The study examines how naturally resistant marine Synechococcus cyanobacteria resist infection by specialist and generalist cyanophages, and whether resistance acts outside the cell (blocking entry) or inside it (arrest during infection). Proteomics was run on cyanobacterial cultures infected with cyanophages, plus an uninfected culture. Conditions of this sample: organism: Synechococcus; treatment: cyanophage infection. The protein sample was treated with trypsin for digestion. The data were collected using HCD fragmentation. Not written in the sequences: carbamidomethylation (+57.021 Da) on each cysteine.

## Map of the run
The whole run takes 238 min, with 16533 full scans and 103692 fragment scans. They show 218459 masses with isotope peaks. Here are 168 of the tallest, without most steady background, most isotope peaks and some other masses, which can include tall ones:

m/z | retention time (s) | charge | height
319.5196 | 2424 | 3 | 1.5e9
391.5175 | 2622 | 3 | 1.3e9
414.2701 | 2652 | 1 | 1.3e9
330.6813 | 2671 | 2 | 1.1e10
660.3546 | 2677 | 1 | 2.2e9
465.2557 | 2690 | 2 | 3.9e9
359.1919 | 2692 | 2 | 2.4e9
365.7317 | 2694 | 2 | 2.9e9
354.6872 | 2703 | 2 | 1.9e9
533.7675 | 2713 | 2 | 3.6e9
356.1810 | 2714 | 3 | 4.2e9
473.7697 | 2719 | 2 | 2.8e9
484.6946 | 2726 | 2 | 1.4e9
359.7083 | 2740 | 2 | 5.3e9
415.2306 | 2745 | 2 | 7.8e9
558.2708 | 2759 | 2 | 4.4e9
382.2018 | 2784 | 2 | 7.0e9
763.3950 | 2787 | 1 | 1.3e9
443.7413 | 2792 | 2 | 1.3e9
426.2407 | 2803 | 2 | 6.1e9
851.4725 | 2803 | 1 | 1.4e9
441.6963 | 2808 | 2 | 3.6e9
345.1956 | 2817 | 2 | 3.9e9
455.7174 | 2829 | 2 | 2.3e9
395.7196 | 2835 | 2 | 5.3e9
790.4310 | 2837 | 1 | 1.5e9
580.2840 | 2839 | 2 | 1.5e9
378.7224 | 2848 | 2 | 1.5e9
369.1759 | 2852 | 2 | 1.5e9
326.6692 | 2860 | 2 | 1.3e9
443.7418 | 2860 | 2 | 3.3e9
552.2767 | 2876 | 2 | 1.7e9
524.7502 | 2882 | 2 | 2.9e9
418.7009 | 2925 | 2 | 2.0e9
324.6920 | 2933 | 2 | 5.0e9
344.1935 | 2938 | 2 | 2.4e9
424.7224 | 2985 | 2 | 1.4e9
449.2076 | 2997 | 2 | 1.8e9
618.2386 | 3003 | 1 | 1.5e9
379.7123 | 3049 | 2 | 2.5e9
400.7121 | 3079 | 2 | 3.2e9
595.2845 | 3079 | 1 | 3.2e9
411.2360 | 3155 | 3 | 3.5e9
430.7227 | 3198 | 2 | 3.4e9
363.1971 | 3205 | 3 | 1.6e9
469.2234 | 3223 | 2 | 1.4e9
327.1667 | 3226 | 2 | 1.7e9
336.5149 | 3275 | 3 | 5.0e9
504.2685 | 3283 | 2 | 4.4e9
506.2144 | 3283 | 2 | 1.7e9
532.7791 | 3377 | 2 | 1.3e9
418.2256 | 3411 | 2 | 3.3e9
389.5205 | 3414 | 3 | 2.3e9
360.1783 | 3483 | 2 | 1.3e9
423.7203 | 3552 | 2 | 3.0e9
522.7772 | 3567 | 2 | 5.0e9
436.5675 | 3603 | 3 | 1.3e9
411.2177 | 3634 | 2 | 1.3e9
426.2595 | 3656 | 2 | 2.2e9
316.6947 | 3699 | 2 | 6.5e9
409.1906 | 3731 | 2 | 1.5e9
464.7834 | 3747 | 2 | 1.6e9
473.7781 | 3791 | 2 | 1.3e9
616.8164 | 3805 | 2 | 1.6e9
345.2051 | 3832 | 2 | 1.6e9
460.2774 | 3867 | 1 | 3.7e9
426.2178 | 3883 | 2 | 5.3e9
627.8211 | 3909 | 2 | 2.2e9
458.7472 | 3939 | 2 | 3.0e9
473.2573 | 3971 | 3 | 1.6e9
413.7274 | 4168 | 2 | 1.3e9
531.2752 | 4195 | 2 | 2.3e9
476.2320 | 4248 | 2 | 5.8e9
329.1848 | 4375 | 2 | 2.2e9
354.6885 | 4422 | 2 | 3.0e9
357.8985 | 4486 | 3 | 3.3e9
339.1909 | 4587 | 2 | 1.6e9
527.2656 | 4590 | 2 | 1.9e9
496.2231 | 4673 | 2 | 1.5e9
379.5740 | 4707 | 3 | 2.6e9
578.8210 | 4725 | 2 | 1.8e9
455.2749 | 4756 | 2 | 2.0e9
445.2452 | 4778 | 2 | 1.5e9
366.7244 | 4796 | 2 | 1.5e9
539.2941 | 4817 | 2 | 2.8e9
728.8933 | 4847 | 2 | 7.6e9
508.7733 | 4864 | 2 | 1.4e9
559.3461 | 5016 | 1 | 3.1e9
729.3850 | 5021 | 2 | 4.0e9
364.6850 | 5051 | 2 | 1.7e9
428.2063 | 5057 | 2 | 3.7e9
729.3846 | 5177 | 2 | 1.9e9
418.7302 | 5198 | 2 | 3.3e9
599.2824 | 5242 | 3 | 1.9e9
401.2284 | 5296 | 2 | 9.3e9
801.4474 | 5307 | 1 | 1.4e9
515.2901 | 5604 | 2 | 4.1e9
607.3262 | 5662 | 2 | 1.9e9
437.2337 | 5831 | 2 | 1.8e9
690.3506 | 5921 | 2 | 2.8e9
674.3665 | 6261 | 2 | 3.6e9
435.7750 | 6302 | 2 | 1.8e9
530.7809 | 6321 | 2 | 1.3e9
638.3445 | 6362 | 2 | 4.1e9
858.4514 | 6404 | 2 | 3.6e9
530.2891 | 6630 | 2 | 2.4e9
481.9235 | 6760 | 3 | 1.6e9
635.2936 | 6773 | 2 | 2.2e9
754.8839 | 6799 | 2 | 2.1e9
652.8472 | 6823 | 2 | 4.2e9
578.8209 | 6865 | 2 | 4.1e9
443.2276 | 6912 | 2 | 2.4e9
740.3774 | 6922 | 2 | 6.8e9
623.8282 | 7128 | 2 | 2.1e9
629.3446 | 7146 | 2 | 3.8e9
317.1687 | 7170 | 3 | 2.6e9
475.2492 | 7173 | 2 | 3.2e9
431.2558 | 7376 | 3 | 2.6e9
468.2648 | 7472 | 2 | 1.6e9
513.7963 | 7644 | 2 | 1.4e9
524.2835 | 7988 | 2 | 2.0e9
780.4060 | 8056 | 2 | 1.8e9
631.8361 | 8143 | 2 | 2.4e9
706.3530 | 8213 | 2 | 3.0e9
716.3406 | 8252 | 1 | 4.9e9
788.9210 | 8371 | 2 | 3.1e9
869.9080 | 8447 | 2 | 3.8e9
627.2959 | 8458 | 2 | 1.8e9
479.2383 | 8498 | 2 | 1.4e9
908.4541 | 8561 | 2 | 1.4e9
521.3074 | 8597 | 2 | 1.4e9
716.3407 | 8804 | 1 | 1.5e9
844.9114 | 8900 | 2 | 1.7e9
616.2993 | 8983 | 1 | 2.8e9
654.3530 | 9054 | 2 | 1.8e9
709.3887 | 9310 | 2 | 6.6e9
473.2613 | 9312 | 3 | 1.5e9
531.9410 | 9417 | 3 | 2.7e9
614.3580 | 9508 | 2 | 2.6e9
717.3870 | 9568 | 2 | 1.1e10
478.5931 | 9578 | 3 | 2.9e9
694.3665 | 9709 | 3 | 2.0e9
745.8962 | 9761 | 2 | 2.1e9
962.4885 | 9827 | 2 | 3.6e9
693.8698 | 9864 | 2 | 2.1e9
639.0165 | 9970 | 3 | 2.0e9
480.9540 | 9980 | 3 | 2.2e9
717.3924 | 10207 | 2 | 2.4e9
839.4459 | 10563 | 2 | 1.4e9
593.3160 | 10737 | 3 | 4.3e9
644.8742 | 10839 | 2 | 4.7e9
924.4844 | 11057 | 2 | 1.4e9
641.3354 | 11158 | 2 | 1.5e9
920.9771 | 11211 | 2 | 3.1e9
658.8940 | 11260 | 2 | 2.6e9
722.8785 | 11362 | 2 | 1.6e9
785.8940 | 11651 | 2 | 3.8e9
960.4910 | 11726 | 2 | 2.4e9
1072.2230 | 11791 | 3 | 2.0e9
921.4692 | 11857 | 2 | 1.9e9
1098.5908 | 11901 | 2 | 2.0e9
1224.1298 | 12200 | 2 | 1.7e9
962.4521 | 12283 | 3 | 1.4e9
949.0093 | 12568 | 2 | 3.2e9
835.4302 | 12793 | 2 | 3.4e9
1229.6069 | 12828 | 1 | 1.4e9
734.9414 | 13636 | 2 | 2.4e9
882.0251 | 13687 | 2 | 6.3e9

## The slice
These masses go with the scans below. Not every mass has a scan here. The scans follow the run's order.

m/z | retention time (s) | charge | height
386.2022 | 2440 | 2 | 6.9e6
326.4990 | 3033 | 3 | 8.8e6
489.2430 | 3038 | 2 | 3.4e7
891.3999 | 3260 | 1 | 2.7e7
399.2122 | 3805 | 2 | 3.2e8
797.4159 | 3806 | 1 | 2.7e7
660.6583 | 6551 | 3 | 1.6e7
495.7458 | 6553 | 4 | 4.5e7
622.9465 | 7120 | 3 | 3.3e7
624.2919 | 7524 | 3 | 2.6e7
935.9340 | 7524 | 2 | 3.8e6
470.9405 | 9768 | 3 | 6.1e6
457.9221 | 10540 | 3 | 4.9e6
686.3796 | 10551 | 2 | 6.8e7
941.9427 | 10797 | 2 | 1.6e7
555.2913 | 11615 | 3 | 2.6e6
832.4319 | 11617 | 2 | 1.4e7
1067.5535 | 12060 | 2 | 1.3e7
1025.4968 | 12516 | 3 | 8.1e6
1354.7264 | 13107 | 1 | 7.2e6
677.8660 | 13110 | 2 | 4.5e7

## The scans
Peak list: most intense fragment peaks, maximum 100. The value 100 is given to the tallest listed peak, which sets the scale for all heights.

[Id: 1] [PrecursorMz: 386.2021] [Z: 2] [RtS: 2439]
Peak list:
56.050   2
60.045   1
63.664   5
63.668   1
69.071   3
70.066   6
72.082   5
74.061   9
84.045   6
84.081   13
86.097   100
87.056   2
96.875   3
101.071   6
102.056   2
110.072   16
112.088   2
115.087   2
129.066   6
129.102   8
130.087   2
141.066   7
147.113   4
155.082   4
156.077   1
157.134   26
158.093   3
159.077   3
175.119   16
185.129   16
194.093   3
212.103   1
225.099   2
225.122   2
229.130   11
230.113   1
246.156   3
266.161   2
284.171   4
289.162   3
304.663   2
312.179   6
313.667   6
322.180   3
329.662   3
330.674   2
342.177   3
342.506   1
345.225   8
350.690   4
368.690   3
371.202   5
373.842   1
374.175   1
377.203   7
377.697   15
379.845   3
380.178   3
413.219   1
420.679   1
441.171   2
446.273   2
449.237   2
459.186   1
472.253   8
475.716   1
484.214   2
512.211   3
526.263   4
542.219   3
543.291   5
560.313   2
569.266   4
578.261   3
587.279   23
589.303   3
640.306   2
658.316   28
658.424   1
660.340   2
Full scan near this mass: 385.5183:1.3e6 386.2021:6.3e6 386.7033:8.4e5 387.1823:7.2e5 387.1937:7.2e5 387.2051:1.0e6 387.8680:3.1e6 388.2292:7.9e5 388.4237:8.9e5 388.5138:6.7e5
Annotated peaks: [(147.11, "y(1)"), (284.17, "y(2)"), (371.20, "y(3)"), (472.25, "y(4)"), (587.28, "y(5)"), (658.32, "y(6)"), (329.66, "y(6)++"), (185.13, "b(2)"), (129.10, "y(1)-H2O"), (130.09, "y(1)-NH3"), (266.16, "y(2)-H2O"), (569.27, "y(5)-H2O"), (640.31, "y(6)-H2O"), (157.13, "a(2)"), (377.20, "parent-H2O++"), (225.10, "SH internal"), (441.17, "DTSH internal"), (60.05, "imm. S"), (74.06, "imm. T"), (84.08, "imm. K-NH3"), (86.10, "imm. L/I"), (110.07, "imm. H")]
Assignment: IADTSHK
Probability correct: 0.90

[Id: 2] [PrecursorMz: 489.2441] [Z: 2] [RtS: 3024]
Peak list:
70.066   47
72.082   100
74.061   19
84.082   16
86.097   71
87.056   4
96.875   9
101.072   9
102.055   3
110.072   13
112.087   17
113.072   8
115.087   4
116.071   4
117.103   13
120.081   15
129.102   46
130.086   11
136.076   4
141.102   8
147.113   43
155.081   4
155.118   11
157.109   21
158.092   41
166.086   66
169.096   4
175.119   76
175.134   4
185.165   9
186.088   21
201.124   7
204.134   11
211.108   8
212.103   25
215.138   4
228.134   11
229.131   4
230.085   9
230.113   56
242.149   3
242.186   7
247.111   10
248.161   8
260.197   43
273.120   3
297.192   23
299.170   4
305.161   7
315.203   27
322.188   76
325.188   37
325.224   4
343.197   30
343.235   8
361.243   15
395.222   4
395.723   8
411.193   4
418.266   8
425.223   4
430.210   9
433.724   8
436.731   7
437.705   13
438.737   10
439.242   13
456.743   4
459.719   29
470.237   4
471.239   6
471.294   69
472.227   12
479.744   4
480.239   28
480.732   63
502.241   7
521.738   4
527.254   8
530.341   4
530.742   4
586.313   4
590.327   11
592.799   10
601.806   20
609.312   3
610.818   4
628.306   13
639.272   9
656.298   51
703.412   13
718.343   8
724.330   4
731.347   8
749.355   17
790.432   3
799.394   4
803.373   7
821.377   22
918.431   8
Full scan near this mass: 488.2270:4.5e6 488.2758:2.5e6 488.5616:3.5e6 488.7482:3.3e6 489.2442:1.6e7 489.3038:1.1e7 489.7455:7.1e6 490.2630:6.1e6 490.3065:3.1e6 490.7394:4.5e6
Annotated peaks: [(175.12, "y(1)"), (322.19, "y(2)"), (724.33, "y(6)"), (821.38, "y(7)"), (411.19, "y(7)++"), (470.24, "b(4)"), (527.25, "b(5)"), (656.30, "b(6)"), (803.37, "b(7)"), (157.11, "y(1)-H2O"), (158.09, "y(1)-NH3"), (305.16, "y(2)-NH3"), (639.27, "b(6)-NH3"), (628.31, "a(6)"), (480.24, "parent-H2O++"), (480.73, "parent-NH3++"), (70.07, "imm. P"), (102.06, "imm. E"), (112.09, "imm. R-NH3"), (120.08, "imm. F")]
Assignment: RPSEGEFR
Probability correct: 0.99

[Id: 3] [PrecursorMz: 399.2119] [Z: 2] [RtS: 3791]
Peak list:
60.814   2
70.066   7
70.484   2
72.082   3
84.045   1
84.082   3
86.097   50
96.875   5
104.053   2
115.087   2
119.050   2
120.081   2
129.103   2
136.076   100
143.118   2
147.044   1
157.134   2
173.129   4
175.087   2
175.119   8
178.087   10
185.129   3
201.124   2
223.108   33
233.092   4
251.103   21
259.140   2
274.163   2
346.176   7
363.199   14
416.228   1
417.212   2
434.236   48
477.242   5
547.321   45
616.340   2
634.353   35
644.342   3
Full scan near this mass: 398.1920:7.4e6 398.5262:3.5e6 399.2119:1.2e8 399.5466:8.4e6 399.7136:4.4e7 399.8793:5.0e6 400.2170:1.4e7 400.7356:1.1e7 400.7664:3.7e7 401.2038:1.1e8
Annotated peaks: [(175.12, "y(1)"), (363.20, "y(3)"), (434.24, "y(4)"), (547.32, "y(5)"), (274.16, "y(5)++"), (634.35, "y(6)"), (251.10, "b(2)"), (259.14, "y(2)-NH3"), (416.23, "y(4)-H2O"), (616.34, "y(6)-H2O"), (233.09, "b(2)-H2O"), (346.18, "b(3)-H2O"), (417.21, "b(4)-H2O"), (223.11, "a(2)"), (157.13, "IA-CO internal"), (173.13, "SI-CO internal"), (185.13, "IA internal"), (201.12, "SI internal"), (86.10, "imm. L/I"), (136.08, "imm. Y")]
Assignment: YSIASTR
Probability correct: 0.99

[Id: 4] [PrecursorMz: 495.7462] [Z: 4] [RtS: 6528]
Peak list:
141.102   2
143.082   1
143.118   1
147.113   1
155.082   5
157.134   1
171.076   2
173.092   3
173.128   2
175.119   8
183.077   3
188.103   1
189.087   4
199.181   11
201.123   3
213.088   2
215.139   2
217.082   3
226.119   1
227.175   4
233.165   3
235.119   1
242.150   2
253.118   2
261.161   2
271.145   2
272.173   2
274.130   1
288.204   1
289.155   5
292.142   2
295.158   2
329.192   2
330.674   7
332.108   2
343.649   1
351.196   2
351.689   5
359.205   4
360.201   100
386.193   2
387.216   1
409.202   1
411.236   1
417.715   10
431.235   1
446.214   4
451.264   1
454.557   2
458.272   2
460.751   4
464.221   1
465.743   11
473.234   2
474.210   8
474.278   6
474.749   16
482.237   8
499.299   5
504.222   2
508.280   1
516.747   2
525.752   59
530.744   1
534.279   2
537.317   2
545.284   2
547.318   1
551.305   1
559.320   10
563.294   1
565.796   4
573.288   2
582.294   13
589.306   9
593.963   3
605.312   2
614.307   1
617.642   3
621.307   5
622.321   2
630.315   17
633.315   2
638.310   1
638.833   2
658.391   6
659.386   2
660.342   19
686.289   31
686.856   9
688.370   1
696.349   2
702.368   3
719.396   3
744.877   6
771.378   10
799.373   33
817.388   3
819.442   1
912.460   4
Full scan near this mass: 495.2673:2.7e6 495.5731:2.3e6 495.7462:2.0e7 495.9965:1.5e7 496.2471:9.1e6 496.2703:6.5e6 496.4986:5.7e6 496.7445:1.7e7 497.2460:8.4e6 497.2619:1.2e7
Annotated peaks: [(175.12, "y(1)"), (551.31, "y(4)"), (719.40, "y(6)"), (360.20, "y(6)++"), (417.72, "y(7)++"), (482.24, "y(8)++"), (525.75, "y(9)++"), (582.29, "y(10)++"), (638.83, "y(11)++"), (696.35, "y(12)++"), (744.88, "y(13)++"), (593.96, "y(16)+++"), (617.64, "y(17)+++"), (817.39, "b(8)"), (534.28, "y(4)-NH3"), (605.31, "y(5)-NH3"), (702.37, "y(6)-NH3"), (351.69, "y(6)-NH3++"), (473.23, "y(8)-H2O++"), (516.75, "y(9)-H2O++"), (573.29, "y(10)-H2O++"), (183.08, "b(2)-H2O"), (474.21, "b(5)-H2O"), (686.29, "b(7)-H2O"), (343.65, "b(7)-H2O++"), (799.37, "b(8)-H2O"), (912.46, "b(9)-H2O"), (173.09, "a(2)"), (155.08, "GP internal"), (173.13, "LS-CO internal"), (189.09, "SE-CO internal"), (199.18, "IL-CO internal"), (201.12, "LS internal"), (213.09, "PD internal"), (217.08, "SE internal"), (226.12, "AGP internal"), (227.18, "IL internal"), (235.12, "PH internal"), (292.14, "GPH internal"), (332.11, "SED internal"), (545.28, "PAGYR internal")]
Assignment: EAGPHPDILSEDPAGYRR
Probability correct: 0.99

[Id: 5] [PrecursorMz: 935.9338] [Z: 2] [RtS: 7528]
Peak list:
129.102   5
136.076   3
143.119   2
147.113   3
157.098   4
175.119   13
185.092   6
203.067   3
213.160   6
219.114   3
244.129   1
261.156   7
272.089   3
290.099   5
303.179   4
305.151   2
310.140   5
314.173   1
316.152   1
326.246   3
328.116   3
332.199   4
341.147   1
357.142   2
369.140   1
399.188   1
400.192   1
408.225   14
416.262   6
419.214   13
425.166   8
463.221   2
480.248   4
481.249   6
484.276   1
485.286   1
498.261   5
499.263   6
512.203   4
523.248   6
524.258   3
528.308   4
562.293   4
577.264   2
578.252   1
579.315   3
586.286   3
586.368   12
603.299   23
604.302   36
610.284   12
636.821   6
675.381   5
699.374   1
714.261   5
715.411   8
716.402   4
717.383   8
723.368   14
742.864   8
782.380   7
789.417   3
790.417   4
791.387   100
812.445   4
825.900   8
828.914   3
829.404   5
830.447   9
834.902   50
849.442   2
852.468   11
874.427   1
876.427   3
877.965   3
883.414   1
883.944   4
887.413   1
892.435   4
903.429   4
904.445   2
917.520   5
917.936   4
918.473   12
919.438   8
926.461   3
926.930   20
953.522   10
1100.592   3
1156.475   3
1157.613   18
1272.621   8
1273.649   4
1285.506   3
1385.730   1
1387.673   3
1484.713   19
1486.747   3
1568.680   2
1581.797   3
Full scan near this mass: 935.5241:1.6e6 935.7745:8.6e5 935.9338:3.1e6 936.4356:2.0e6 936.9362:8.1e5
Annotated peaks: [(175.12, "y(1)"), (303.18, "y(2)"), (416.26, "y(3)"), (586.37, "y(5)"), (715.41, "y(6)"), (852.47, "y(7)"), (953.52, "y(8)"), (1100.59, "y(9)"), (1157.61, "y(10)"), (579.32, "y(10)++"), (1272.62, "y(11)"), (636.82, "y(11)++"), (1387.67, "y(12)"), (1484.71, "y(13)"), (742.86, "y(13)++"), (1581.80, "y(14)"), (791.39, "y(14)++"), (834.90, "y(15)++"), (203.07, "b(2)"), (290.10, "b(3)"), (714.26, "b(7)"), (1156.48, "b(11)"), (1285.51, "b(12)"), (1568.68, "b(15)"), (782.38, "y(14)-H2O++"), (825.90, "y(15)-H2O++"), (883.41, "y(16)-H2O++"), (272.09, "b(3)-H2O"), (369.14, "b(4)-H2O"), (926.93, "parent-H2O++"), (157.10, "SP-CO internal"), (185.09, "SP internal"), (310.14, "PPD internal"), (328.12, "PDD internal"), (425.17, "PPDD internal")]
Assignment: SDSPPDDGFTHEGLLQR
Probability correct: 0.99

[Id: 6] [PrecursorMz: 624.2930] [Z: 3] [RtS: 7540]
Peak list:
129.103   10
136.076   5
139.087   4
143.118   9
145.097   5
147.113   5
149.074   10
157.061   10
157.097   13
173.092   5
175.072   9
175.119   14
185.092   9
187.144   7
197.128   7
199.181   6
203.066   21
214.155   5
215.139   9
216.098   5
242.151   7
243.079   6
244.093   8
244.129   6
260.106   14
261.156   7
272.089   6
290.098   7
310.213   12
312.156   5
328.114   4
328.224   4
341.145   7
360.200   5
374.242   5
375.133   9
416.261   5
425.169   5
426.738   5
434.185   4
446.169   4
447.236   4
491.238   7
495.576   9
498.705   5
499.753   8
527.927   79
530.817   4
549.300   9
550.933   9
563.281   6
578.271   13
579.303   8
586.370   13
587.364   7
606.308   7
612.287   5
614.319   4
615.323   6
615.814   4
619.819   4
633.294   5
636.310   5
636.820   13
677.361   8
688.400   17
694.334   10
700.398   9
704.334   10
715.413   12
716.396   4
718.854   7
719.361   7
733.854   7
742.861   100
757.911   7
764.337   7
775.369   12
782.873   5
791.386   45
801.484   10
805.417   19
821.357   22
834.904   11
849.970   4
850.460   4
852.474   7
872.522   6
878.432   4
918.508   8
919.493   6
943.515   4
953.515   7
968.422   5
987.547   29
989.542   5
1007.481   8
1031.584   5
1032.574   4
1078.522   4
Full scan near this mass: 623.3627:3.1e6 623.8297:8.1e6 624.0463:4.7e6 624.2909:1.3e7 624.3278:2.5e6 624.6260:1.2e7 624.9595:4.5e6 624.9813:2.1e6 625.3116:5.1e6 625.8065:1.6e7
Same neutral mass as scan 5, at another charge and at about the same time. The peaks in common include that scan's y(6), y(7), y(8), y(10)++, y(11)++, y(13)++, y(14)++ and y(15)++.
Annotated peaks: [(175.12, "y(1)"), (416.26, "y(3)"), (586.37, "y(5)"), (715.41, "y(6)"), (852.47, "y(7)"), (426.74, "y(7)++"), (953.52, "y(8)"), (579.30, "y(10)++"), (636.82, "y(11)++"), (694.33, "y(12)++"), (742.86, "y(13)++"), (791.39, "y(14)++"), (527.93, "y(14)+++"), (834.90, "y(15)++"), (203.07, "b(2)"), (290.10, "b(3)"), (733.85, "y(13)-H2O++"), (782.87, "y(14)-NH3++"), (272.09, "b(3)-H2O"), (175.07, "a(2)"), (328.11, "PDD internal"), (425.17, "PPDD internal")]
Assignment: SDSPPDDGFTHEGLLQR
Probability correct: 0.99

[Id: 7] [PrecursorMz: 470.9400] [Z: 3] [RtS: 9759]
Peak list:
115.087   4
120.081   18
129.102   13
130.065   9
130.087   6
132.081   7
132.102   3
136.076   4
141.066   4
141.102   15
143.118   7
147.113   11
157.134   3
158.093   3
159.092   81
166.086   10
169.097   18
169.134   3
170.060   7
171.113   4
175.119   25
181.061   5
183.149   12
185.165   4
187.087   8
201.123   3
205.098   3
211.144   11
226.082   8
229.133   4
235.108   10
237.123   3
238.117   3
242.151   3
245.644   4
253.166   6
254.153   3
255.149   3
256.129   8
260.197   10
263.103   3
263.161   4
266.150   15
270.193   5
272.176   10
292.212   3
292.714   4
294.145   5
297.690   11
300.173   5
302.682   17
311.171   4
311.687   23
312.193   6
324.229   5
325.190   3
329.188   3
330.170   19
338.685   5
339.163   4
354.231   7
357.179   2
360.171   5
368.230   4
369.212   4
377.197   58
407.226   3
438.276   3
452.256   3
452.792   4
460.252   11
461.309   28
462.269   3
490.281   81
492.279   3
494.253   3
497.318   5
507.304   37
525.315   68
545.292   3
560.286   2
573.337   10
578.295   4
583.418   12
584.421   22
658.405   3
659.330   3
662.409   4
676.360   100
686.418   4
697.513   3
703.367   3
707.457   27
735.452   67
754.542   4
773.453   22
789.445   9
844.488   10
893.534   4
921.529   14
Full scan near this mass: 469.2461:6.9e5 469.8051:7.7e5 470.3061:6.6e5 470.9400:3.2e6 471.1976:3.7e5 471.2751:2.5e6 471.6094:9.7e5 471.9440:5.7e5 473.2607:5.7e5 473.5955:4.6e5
Annotated peaks: [(175.12, "y(1)"), (377.20, "y(3)"), (490.28, "y(4)"), (245.64, "y(4)++"), (676.36, "y(5)"), (338.69, "y(5)++"), (789.45, "y(6)"), (270.19, "b(2)"), (525.32, "b(5)"), (263.16, "b(5)++"), (311.69, "b(6)++"), (735.45, "b(7)"), (368.23, "b(7)++"), (921.53, "b(8)"), (158.09, "y(1)-NH3"), (360.17, "y(3)-NH3"), (659.33, "y(5)-NH3"), (330.17, "y(5)-NH3++"), (253.17, "b(2)-NH3"), (507.30, "b(5)-H2O"), (254.15, "b(5)-H2O++"), (302.68, "b(6)-H2O++"), (497.32, "a(5)"), (707.46, "a(7)"), (893.53, "a(8)"), (141.10, "PA-CO internal"), (169.10, "PA internal"), (183.15, "PL-CO internal"), (211.14, "PL internal"), (238.12, "PAS-H2O internal"), (256.13, "PAS internal"), (272.18, "LW-CO internal"), (300.17, "LW internal"), (369.21, "ASPL internal"), (159.09, "imm. W")]
Assignment: LRPASPLWLMAR
Probability correct: 0.99

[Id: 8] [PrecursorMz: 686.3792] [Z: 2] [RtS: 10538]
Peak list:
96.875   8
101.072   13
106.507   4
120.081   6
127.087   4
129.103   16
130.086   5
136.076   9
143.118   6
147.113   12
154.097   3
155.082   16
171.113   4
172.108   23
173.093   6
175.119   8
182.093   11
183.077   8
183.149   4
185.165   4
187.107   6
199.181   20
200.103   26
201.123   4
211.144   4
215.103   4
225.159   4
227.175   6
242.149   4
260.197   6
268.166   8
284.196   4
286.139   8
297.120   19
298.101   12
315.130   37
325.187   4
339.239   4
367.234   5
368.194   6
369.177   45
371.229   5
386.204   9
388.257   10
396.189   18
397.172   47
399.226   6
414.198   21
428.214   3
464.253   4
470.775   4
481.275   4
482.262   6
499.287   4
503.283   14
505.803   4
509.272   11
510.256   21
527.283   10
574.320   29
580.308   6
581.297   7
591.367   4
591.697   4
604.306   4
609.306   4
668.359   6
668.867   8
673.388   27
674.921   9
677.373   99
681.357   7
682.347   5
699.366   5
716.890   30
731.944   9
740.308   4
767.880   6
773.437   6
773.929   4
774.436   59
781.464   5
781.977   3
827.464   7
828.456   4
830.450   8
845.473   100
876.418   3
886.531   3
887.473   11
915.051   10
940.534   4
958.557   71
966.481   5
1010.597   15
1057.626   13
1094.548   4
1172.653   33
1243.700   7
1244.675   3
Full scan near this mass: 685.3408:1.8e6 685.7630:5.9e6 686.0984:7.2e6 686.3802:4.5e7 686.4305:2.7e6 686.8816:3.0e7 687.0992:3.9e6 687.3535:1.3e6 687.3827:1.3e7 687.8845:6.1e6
Annotated peaks: [(147.11, "y(1)"), (260.20, "y(2)"), (388.26, "y(3)"), (503.28, "y(4)"), (574.32, "y(5)"), (673.39, "y(6)"), (774.44, "y(7)"), (845.47, "y(8)"), (958.56, "y(9)"), (1057.63, "y(10)"), (1172.65, "y(11)"), (1243.70, "y(12)"), (200.10, "b(2)"), (315.13, "b(3)"), (414.20, "b(4)"), (527.28, "b(5)"), (699.37, "b(7)"), (129.10, "y(1)-H2O"), (130.09, "y(1)-NH3"), (371.23, "y(3)-NH3"), (827.46, "y(8)-H2O"), (470.78, "y(9)-H2O++"), (182.09, "b(2)-H2O"), (183.08, "b(2)-NH3"), (297.12, "b(3)-H2O"), (298.10, "b(3)-NH3"), (396.19, "b(4)-H2O"), (397.17, "b(4)-NH3"), (509.27, "b(5)-H2O"), (510.26, "b(5)-NH3"), (580.31, "b(6)-H2O"), (581.30, "b(6)-NH3"), (681.36, "b(7)-H2O"), (682.35, "b(7)-NH3"), (966.48, "b(10)-H2O"), (1094.55, "b(11)-H2O"), (101.07, "a(1)"), (172.11, "a(2)"), (386.20, "a(4)"), (499.29, "a(5)"), (677.37, "parent-H2O++"), (143.12, "VA-CO internal"), (155.08, "AT-H2O internal"), (171.11, "VA internal"), (173.09, "AT internal"), (187.11, "DV-CO internal"), (201.12, "TV internal"), (215.10, "DV internal"), (242.15, "QL internal"), (284.20, "VLA internal"), (286.14, "ADV internal"), (399.23, "ADVL internal"), (428.21, "ADQL internal")]
Assignment: QADVLATVADQLK
Probability correct: 0.99

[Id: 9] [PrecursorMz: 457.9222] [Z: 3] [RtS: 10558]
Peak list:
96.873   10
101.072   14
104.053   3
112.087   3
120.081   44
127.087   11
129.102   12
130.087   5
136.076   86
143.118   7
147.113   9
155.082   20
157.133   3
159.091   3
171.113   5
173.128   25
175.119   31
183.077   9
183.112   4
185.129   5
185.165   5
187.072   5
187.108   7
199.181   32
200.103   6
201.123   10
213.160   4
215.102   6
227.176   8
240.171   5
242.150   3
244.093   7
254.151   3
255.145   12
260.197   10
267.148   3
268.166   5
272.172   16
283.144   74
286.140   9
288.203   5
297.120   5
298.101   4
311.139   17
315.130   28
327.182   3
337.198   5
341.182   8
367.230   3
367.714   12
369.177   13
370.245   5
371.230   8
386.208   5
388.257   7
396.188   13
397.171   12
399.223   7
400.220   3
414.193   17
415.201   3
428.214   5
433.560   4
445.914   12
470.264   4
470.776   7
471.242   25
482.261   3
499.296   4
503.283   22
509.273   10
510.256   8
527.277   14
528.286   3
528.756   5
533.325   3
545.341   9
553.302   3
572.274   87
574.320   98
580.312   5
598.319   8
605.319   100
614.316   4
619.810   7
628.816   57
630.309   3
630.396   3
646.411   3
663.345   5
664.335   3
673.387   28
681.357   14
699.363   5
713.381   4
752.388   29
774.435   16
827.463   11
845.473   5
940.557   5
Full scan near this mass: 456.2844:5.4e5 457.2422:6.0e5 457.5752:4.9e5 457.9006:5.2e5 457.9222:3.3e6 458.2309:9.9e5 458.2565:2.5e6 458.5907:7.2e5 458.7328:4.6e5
Same neutral mass as scan 8, at another charge and at about the same time. Shared peaks include scan 8's y(1), y(2), y(3), y(4), y(5), y(6), y(7) and y(8).
Annotated peaks: [(147.11, "y(1)"), (260.20, "y(2)"), (388.26, "y(3)"), (503.28, "y(4)"), (574.32, "y(5)"), (673.39, "y(6)"), (337.20, "y(6)++"), (774.44, "y(7)"), (845.47, "y(8)"), (200.10, "b(2)"), (315.13, "b(3)"), (598.32, "b(6)"), (699.36, "b(7)"), (129.10, "y(1)-H2O"), (130.09, "y(1)-NH3"), (370.25, "y(3)-H2O"), (371.23, "y(3)-NH3"), (827.46, "y(8)-H2O"), (470.78, "y(9)-H2O++"), (183.08, "b(2)-NH3"), (297.12, "b(3)-H2O"), (298.10, "b(3)-NH3"), (396.19, "b(4)-H2O"), (397.17, "b(4)-NH3"), (509.27, "b(5)-H2O"), (510.26, "b(5)-NH3"), (580.31, "b(6)-H2O"), (681.36, "b(7)-H2O"), (101.07, "a(1)"), (286.14, "ADV internal"), (399.22, "ADVL internal"), (428.21, "ADQL internal")]
Assignment: QADVLATVADQLK
Probability correct: 0.99

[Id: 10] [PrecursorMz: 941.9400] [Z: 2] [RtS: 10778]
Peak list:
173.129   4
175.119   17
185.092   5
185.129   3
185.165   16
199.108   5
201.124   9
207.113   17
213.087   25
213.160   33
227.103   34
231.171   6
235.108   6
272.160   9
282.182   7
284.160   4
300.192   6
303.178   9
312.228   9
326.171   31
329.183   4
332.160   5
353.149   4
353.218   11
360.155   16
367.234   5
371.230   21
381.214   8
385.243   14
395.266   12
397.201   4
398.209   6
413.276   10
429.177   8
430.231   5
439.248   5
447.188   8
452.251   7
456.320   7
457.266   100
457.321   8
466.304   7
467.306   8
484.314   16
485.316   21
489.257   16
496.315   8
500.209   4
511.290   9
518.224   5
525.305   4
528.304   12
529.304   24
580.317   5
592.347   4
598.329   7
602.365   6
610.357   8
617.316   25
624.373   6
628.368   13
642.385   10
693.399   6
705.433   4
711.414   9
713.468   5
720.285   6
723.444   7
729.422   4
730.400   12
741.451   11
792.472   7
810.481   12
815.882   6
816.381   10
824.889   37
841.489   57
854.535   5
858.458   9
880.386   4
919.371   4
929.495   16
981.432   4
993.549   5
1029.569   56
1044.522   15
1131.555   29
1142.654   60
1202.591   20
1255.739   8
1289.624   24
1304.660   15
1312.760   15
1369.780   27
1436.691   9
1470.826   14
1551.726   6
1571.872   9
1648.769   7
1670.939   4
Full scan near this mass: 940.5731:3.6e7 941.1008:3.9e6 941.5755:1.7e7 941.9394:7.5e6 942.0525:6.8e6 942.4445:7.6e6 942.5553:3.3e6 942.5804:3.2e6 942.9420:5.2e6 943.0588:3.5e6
Annotated peaks: [(175.12, "y(1)"), (303.18, "y(2)"), (489.26, "y(3)"), (617.32, "y(4)"), (730.40, "y(5)"), (858.46, "y(6)"), (929.50, "y(7)"), (1044.52, "y(8)"), (1131.56, "y(9)"), (1202.59, "y(10)"), (1289.62, "y(11)"), (1436.69, "y(12)"), (1551.73, "y(13)"), (1648.77, "y(14)"), (824.89, "y(14)++"), (235.11, "b(2)"), (332.16, "b(3)"), (447.19, "b(4)"), (815.88, "y(14)-H2O++"), (816.38, "y(14)-NH3++"), (429.18, "b(4)-H2O"), (207.11, "a(2)"), (360.16, "FPD internal"), (518.22, "PDFSA internal")]
Assignment: SFPDFSASDAQIQWQR
Probability correct: 0.99

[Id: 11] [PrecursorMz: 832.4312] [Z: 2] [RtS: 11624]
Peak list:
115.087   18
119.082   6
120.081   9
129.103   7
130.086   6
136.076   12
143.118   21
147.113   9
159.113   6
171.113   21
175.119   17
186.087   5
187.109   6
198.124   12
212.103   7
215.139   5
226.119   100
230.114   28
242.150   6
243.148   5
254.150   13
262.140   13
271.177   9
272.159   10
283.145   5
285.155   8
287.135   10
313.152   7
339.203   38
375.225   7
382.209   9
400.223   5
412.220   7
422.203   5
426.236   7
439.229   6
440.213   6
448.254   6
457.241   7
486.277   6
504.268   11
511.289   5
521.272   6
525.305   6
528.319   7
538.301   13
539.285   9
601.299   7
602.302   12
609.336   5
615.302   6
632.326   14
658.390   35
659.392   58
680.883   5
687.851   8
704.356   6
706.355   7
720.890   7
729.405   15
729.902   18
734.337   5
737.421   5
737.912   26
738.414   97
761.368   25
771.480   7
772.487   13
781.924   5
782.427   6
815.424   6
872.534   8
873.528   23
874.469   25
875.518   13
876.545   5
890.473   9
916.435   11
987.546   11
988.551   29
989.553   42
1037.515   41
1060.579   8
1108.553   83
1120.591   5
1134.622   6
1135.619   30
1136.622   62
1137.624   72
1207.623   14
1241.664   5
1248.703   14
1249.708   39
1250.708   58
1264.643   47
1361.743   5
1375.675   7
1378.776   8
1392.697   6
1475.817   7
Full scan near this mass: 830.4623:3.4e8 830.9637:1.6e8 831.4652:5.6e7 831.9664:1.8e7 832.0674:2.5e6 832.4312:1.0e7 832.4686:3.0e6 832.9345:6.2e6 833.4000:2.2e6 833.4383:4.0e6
Annotated peaks: [(147.11, "y(1)"), (262.14, "y(2)"), (375.23, "y(3)"), (504.27, "y(4)"), (632.33, "y(5)"), (761.37, "y(6)"), (1037.52, "y(8)"), (1108.55, "y(9)"), (1207.62, "y(10)"), (1264.64, "y(11)"), (1392.70, "y(12)"), (171.11, "b(2)"), (272.16, "b(3)"), (400.22, "b(4)"), (457.24, "b(5)"), (129.10, "y(1)-H2O"), (130.09, "y(1)-NH3"), (615.30, "y(5)-NH3"), (1375.68, "y(12)-NH3"), (687.85, "y(12)-H2O++"), (254.15, "b(3)-H2O"), (382.21, "b(4)-H2O"), (439.23, "b(5)-H2O"), (440.21, "b(5)-NH3"), (538.30, "b(6)-H2O"), (539.29, "b(6)-NH3"), (609.34, "b(7)-H2O"), (143.12, "a(2)"), (285.16, "QGV internal"), (287.14, "TQG internal"), (136.08, "imm. Y")]
Assignment: GLTQGVAYLEQEIDK
Probability correct: 0.99

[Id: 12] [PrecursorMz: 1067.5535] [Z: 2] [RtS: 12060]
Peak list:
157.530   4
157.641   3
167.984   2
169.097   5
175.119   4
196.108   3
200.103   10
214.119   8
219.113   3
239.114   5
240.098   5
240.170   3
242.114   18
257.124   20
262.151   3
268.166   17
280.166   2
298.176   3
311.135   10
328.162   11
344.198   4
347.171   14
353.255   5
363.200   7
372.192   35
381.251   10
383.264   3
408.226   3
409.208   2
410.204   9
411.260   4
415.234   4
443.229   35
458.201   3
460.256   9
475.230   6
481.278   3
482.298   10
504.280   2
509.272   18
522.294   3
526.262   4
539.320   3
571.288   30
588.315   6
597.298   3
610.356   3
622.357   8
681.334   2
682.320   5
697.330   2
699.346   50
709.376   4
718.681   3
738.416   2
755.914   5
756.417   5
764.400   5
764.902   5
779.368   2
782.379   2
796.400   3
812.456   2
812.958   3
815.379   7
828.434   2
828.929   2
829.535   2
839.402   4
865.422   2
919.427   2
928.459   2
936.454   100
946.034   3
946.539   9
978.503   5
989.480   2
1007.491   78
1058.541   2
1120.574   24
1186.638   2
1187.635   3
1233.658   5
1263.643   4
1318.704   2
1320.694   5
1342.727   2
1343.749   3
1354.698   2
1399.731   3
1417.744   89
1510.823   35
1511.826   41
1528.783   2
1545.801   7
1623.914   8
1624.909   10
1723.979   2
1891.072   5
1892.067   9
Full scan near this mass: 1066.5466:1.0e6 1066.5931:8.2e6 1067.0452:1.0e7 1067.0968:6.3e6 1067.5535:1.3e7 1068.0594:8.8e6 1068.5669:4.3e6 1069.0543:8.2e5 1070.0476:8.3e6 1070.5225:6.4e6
Annotated peaks: no assignments
Assignment: not identified

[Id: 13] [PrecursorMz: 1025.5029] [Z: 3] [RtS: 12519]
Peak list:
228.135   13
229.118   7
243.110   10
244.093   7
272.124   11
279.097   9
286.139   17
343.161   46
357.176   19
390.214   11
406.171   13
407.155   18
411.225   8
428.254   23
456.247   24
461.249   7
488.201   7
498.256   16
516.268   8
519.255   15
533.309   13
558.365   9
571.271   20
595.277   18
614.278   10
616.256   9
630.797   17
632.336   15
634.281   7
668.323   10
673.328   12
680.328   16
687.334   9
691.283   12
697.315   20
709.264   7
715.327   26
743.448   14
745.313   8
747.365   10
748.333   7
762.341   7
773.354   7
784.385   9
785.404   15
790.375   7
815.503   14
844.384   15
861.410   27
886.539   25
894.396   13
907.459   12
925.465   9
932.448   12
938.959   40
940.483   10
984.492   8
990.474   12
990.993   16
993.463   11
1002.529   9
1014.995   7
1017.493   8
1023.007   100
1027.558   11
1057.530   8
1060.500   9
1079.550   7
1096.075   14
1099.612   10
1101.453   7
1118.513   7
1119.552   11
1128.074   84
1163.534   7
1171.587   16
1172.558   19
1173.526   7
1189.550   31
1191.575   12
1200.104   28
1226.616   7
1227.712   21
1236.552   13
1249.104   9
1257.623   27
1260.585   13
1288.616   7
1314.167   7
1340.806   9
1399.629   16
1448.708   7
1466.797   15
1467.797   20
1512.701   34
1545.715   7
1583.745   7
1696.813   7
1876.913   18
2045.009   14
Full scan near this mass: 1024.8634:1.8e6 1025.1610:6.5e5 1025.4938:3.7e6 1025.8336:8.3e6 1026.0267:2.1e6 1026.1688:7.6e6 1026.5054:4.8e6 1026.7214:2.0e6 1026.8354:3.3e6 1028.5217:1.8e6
Annotated peaks: no assignments
Assignment: none found

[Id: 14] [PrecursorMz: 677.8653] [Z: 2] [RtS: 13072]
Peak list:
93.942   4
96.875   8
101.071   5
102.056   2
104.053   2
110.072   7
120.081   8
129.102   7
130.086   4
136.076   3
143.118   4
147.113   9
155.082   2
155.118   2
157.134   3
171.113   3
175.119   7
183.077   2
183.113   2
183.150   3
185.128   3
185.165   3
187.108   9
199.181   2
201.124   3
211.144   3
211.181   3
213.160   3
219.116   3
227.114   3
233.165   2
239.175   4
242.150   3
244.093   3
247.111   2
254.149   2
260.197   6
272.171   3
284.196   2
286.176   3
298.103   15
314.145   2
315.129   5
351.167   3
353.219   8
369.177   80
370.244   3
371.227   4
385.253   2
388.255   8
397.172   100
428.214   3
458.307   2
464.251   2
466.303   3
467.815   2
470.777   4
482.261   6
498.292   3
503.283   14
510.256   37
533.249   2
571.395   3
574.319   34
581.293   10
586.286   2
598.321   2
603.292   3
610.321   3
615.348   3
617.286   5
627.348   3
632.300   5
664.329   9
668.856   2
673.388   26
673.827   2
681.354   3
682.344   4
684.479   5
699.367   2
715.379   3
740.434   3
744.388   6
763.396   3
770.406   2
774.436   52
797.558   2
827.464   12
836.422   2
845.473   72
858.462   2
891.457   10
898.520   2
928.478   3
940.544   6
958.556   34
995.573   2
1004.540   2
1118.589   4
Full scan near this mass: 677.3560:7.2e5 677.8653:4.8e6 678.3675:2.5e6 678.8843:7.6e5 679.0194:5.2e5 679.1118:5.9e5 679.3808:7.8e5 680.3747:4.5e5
Relative to scan 8, the neutral mass is about 17.03 Da lighter. Recurring here: that scan's y(2), y(3), y(4), y(5), y(6), y(7), y(8) and y(9). Moved by the same mass: scan 8's b(2) to 183.08, b(3) to 298.10, b(4) to 397.17, b(5) to 510.26, b(7) to 682.34.
Annotated peaks: [(147.11, "y(1)"), (260.20, "y(2)"), (388.26, "y(3)"), (503.28, "y(4)"), (574.32, "y(5)"), (673.39, "y(6)"), (774.44, "y(7)"), (845.47, "y(8)"), (958.56, "y(9)"), (183.08, "b(2)"), (298.10, "b(3)"), (397.17, "b(4)"), (510.26, "b(5)"), (581.29, "b(6)"), (682.34, "b(7)"), (129.10, "y(1)-H2O"), (130.09, "y(1)-NH3"), (370.24, "y(3)-H2O"), (371.23, "y(3)-NH3"), (827.46, "y(8)-H2O"), (940.54, "y(9)-H2O"), (470.78, "y(9)-H2O++"), (664.33, "b(7)-H2O"), (763.40, "b(8)-H2O"), (155.08, "a(2)"), (369.18, "a(4)"), (482.26, "a(5)"), (668.86, "parent-H2O++"), (143.12, "VA-CO internal"), (157.13, "LA-CO internal"), (171.11, "VA internal"), (183.11, "TV-H2O internal"), (185.13, "LA internal"), (185.17, "VL-CO internal"), (201.12, "TV internal"), (213.16, "VL internal"), (242.15, "QL internal"), (244.09, "DQ internal"), (284.20, "VLA internal"), (286.18, "LAT internal"), (315.13, "ADQ internal"), (428.21, "ADQL internal"), (101.07, "imm. Q")]
Assignment: (pyro)-QADVLATVADQLK
Probability correct: 0.99

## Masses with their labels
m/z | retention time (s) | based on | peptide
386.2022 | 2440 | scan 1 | IADTSHK
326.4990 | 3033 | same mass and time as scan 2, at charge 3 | RPSEGEFR
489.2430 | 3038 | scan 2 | RPSEGEFR
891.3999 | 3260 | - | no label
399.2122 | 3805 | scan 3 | YSIASTR
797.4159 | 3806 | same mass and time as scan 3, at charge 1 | YSIASTR
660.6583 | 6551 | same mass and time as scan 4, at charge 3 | EAGPHPDILSEDPAGYRR
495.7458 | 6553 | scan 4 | EAGPHPDILSEDPAGYRR
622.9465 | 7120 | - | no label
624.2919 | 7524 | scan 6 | SDSPPDDGFTHEGLLQR
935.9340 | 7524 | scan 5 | SDSPPDDGFTHEGLLQR
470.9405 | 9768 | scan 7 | LRPASPLWLMAR
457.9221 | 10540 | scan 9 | QADVLATVADQLK
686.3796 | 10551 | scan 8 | QADVLATVADQLK
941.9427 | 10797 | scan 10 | SFPDFSASDAQIQWQR
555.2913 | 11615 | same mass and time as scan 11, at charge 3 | GLTQGVAYLEQEIDK
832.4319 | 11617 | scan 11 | GLTQGVAYLEQEIDK
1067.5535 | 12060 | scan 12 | no label
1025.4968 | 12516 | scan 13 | no label
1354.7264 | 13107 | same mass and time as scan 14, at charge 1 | (pyro)-QADVLATVADQLK
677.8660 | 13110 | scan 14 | (pyro)-QADVLATVADQLK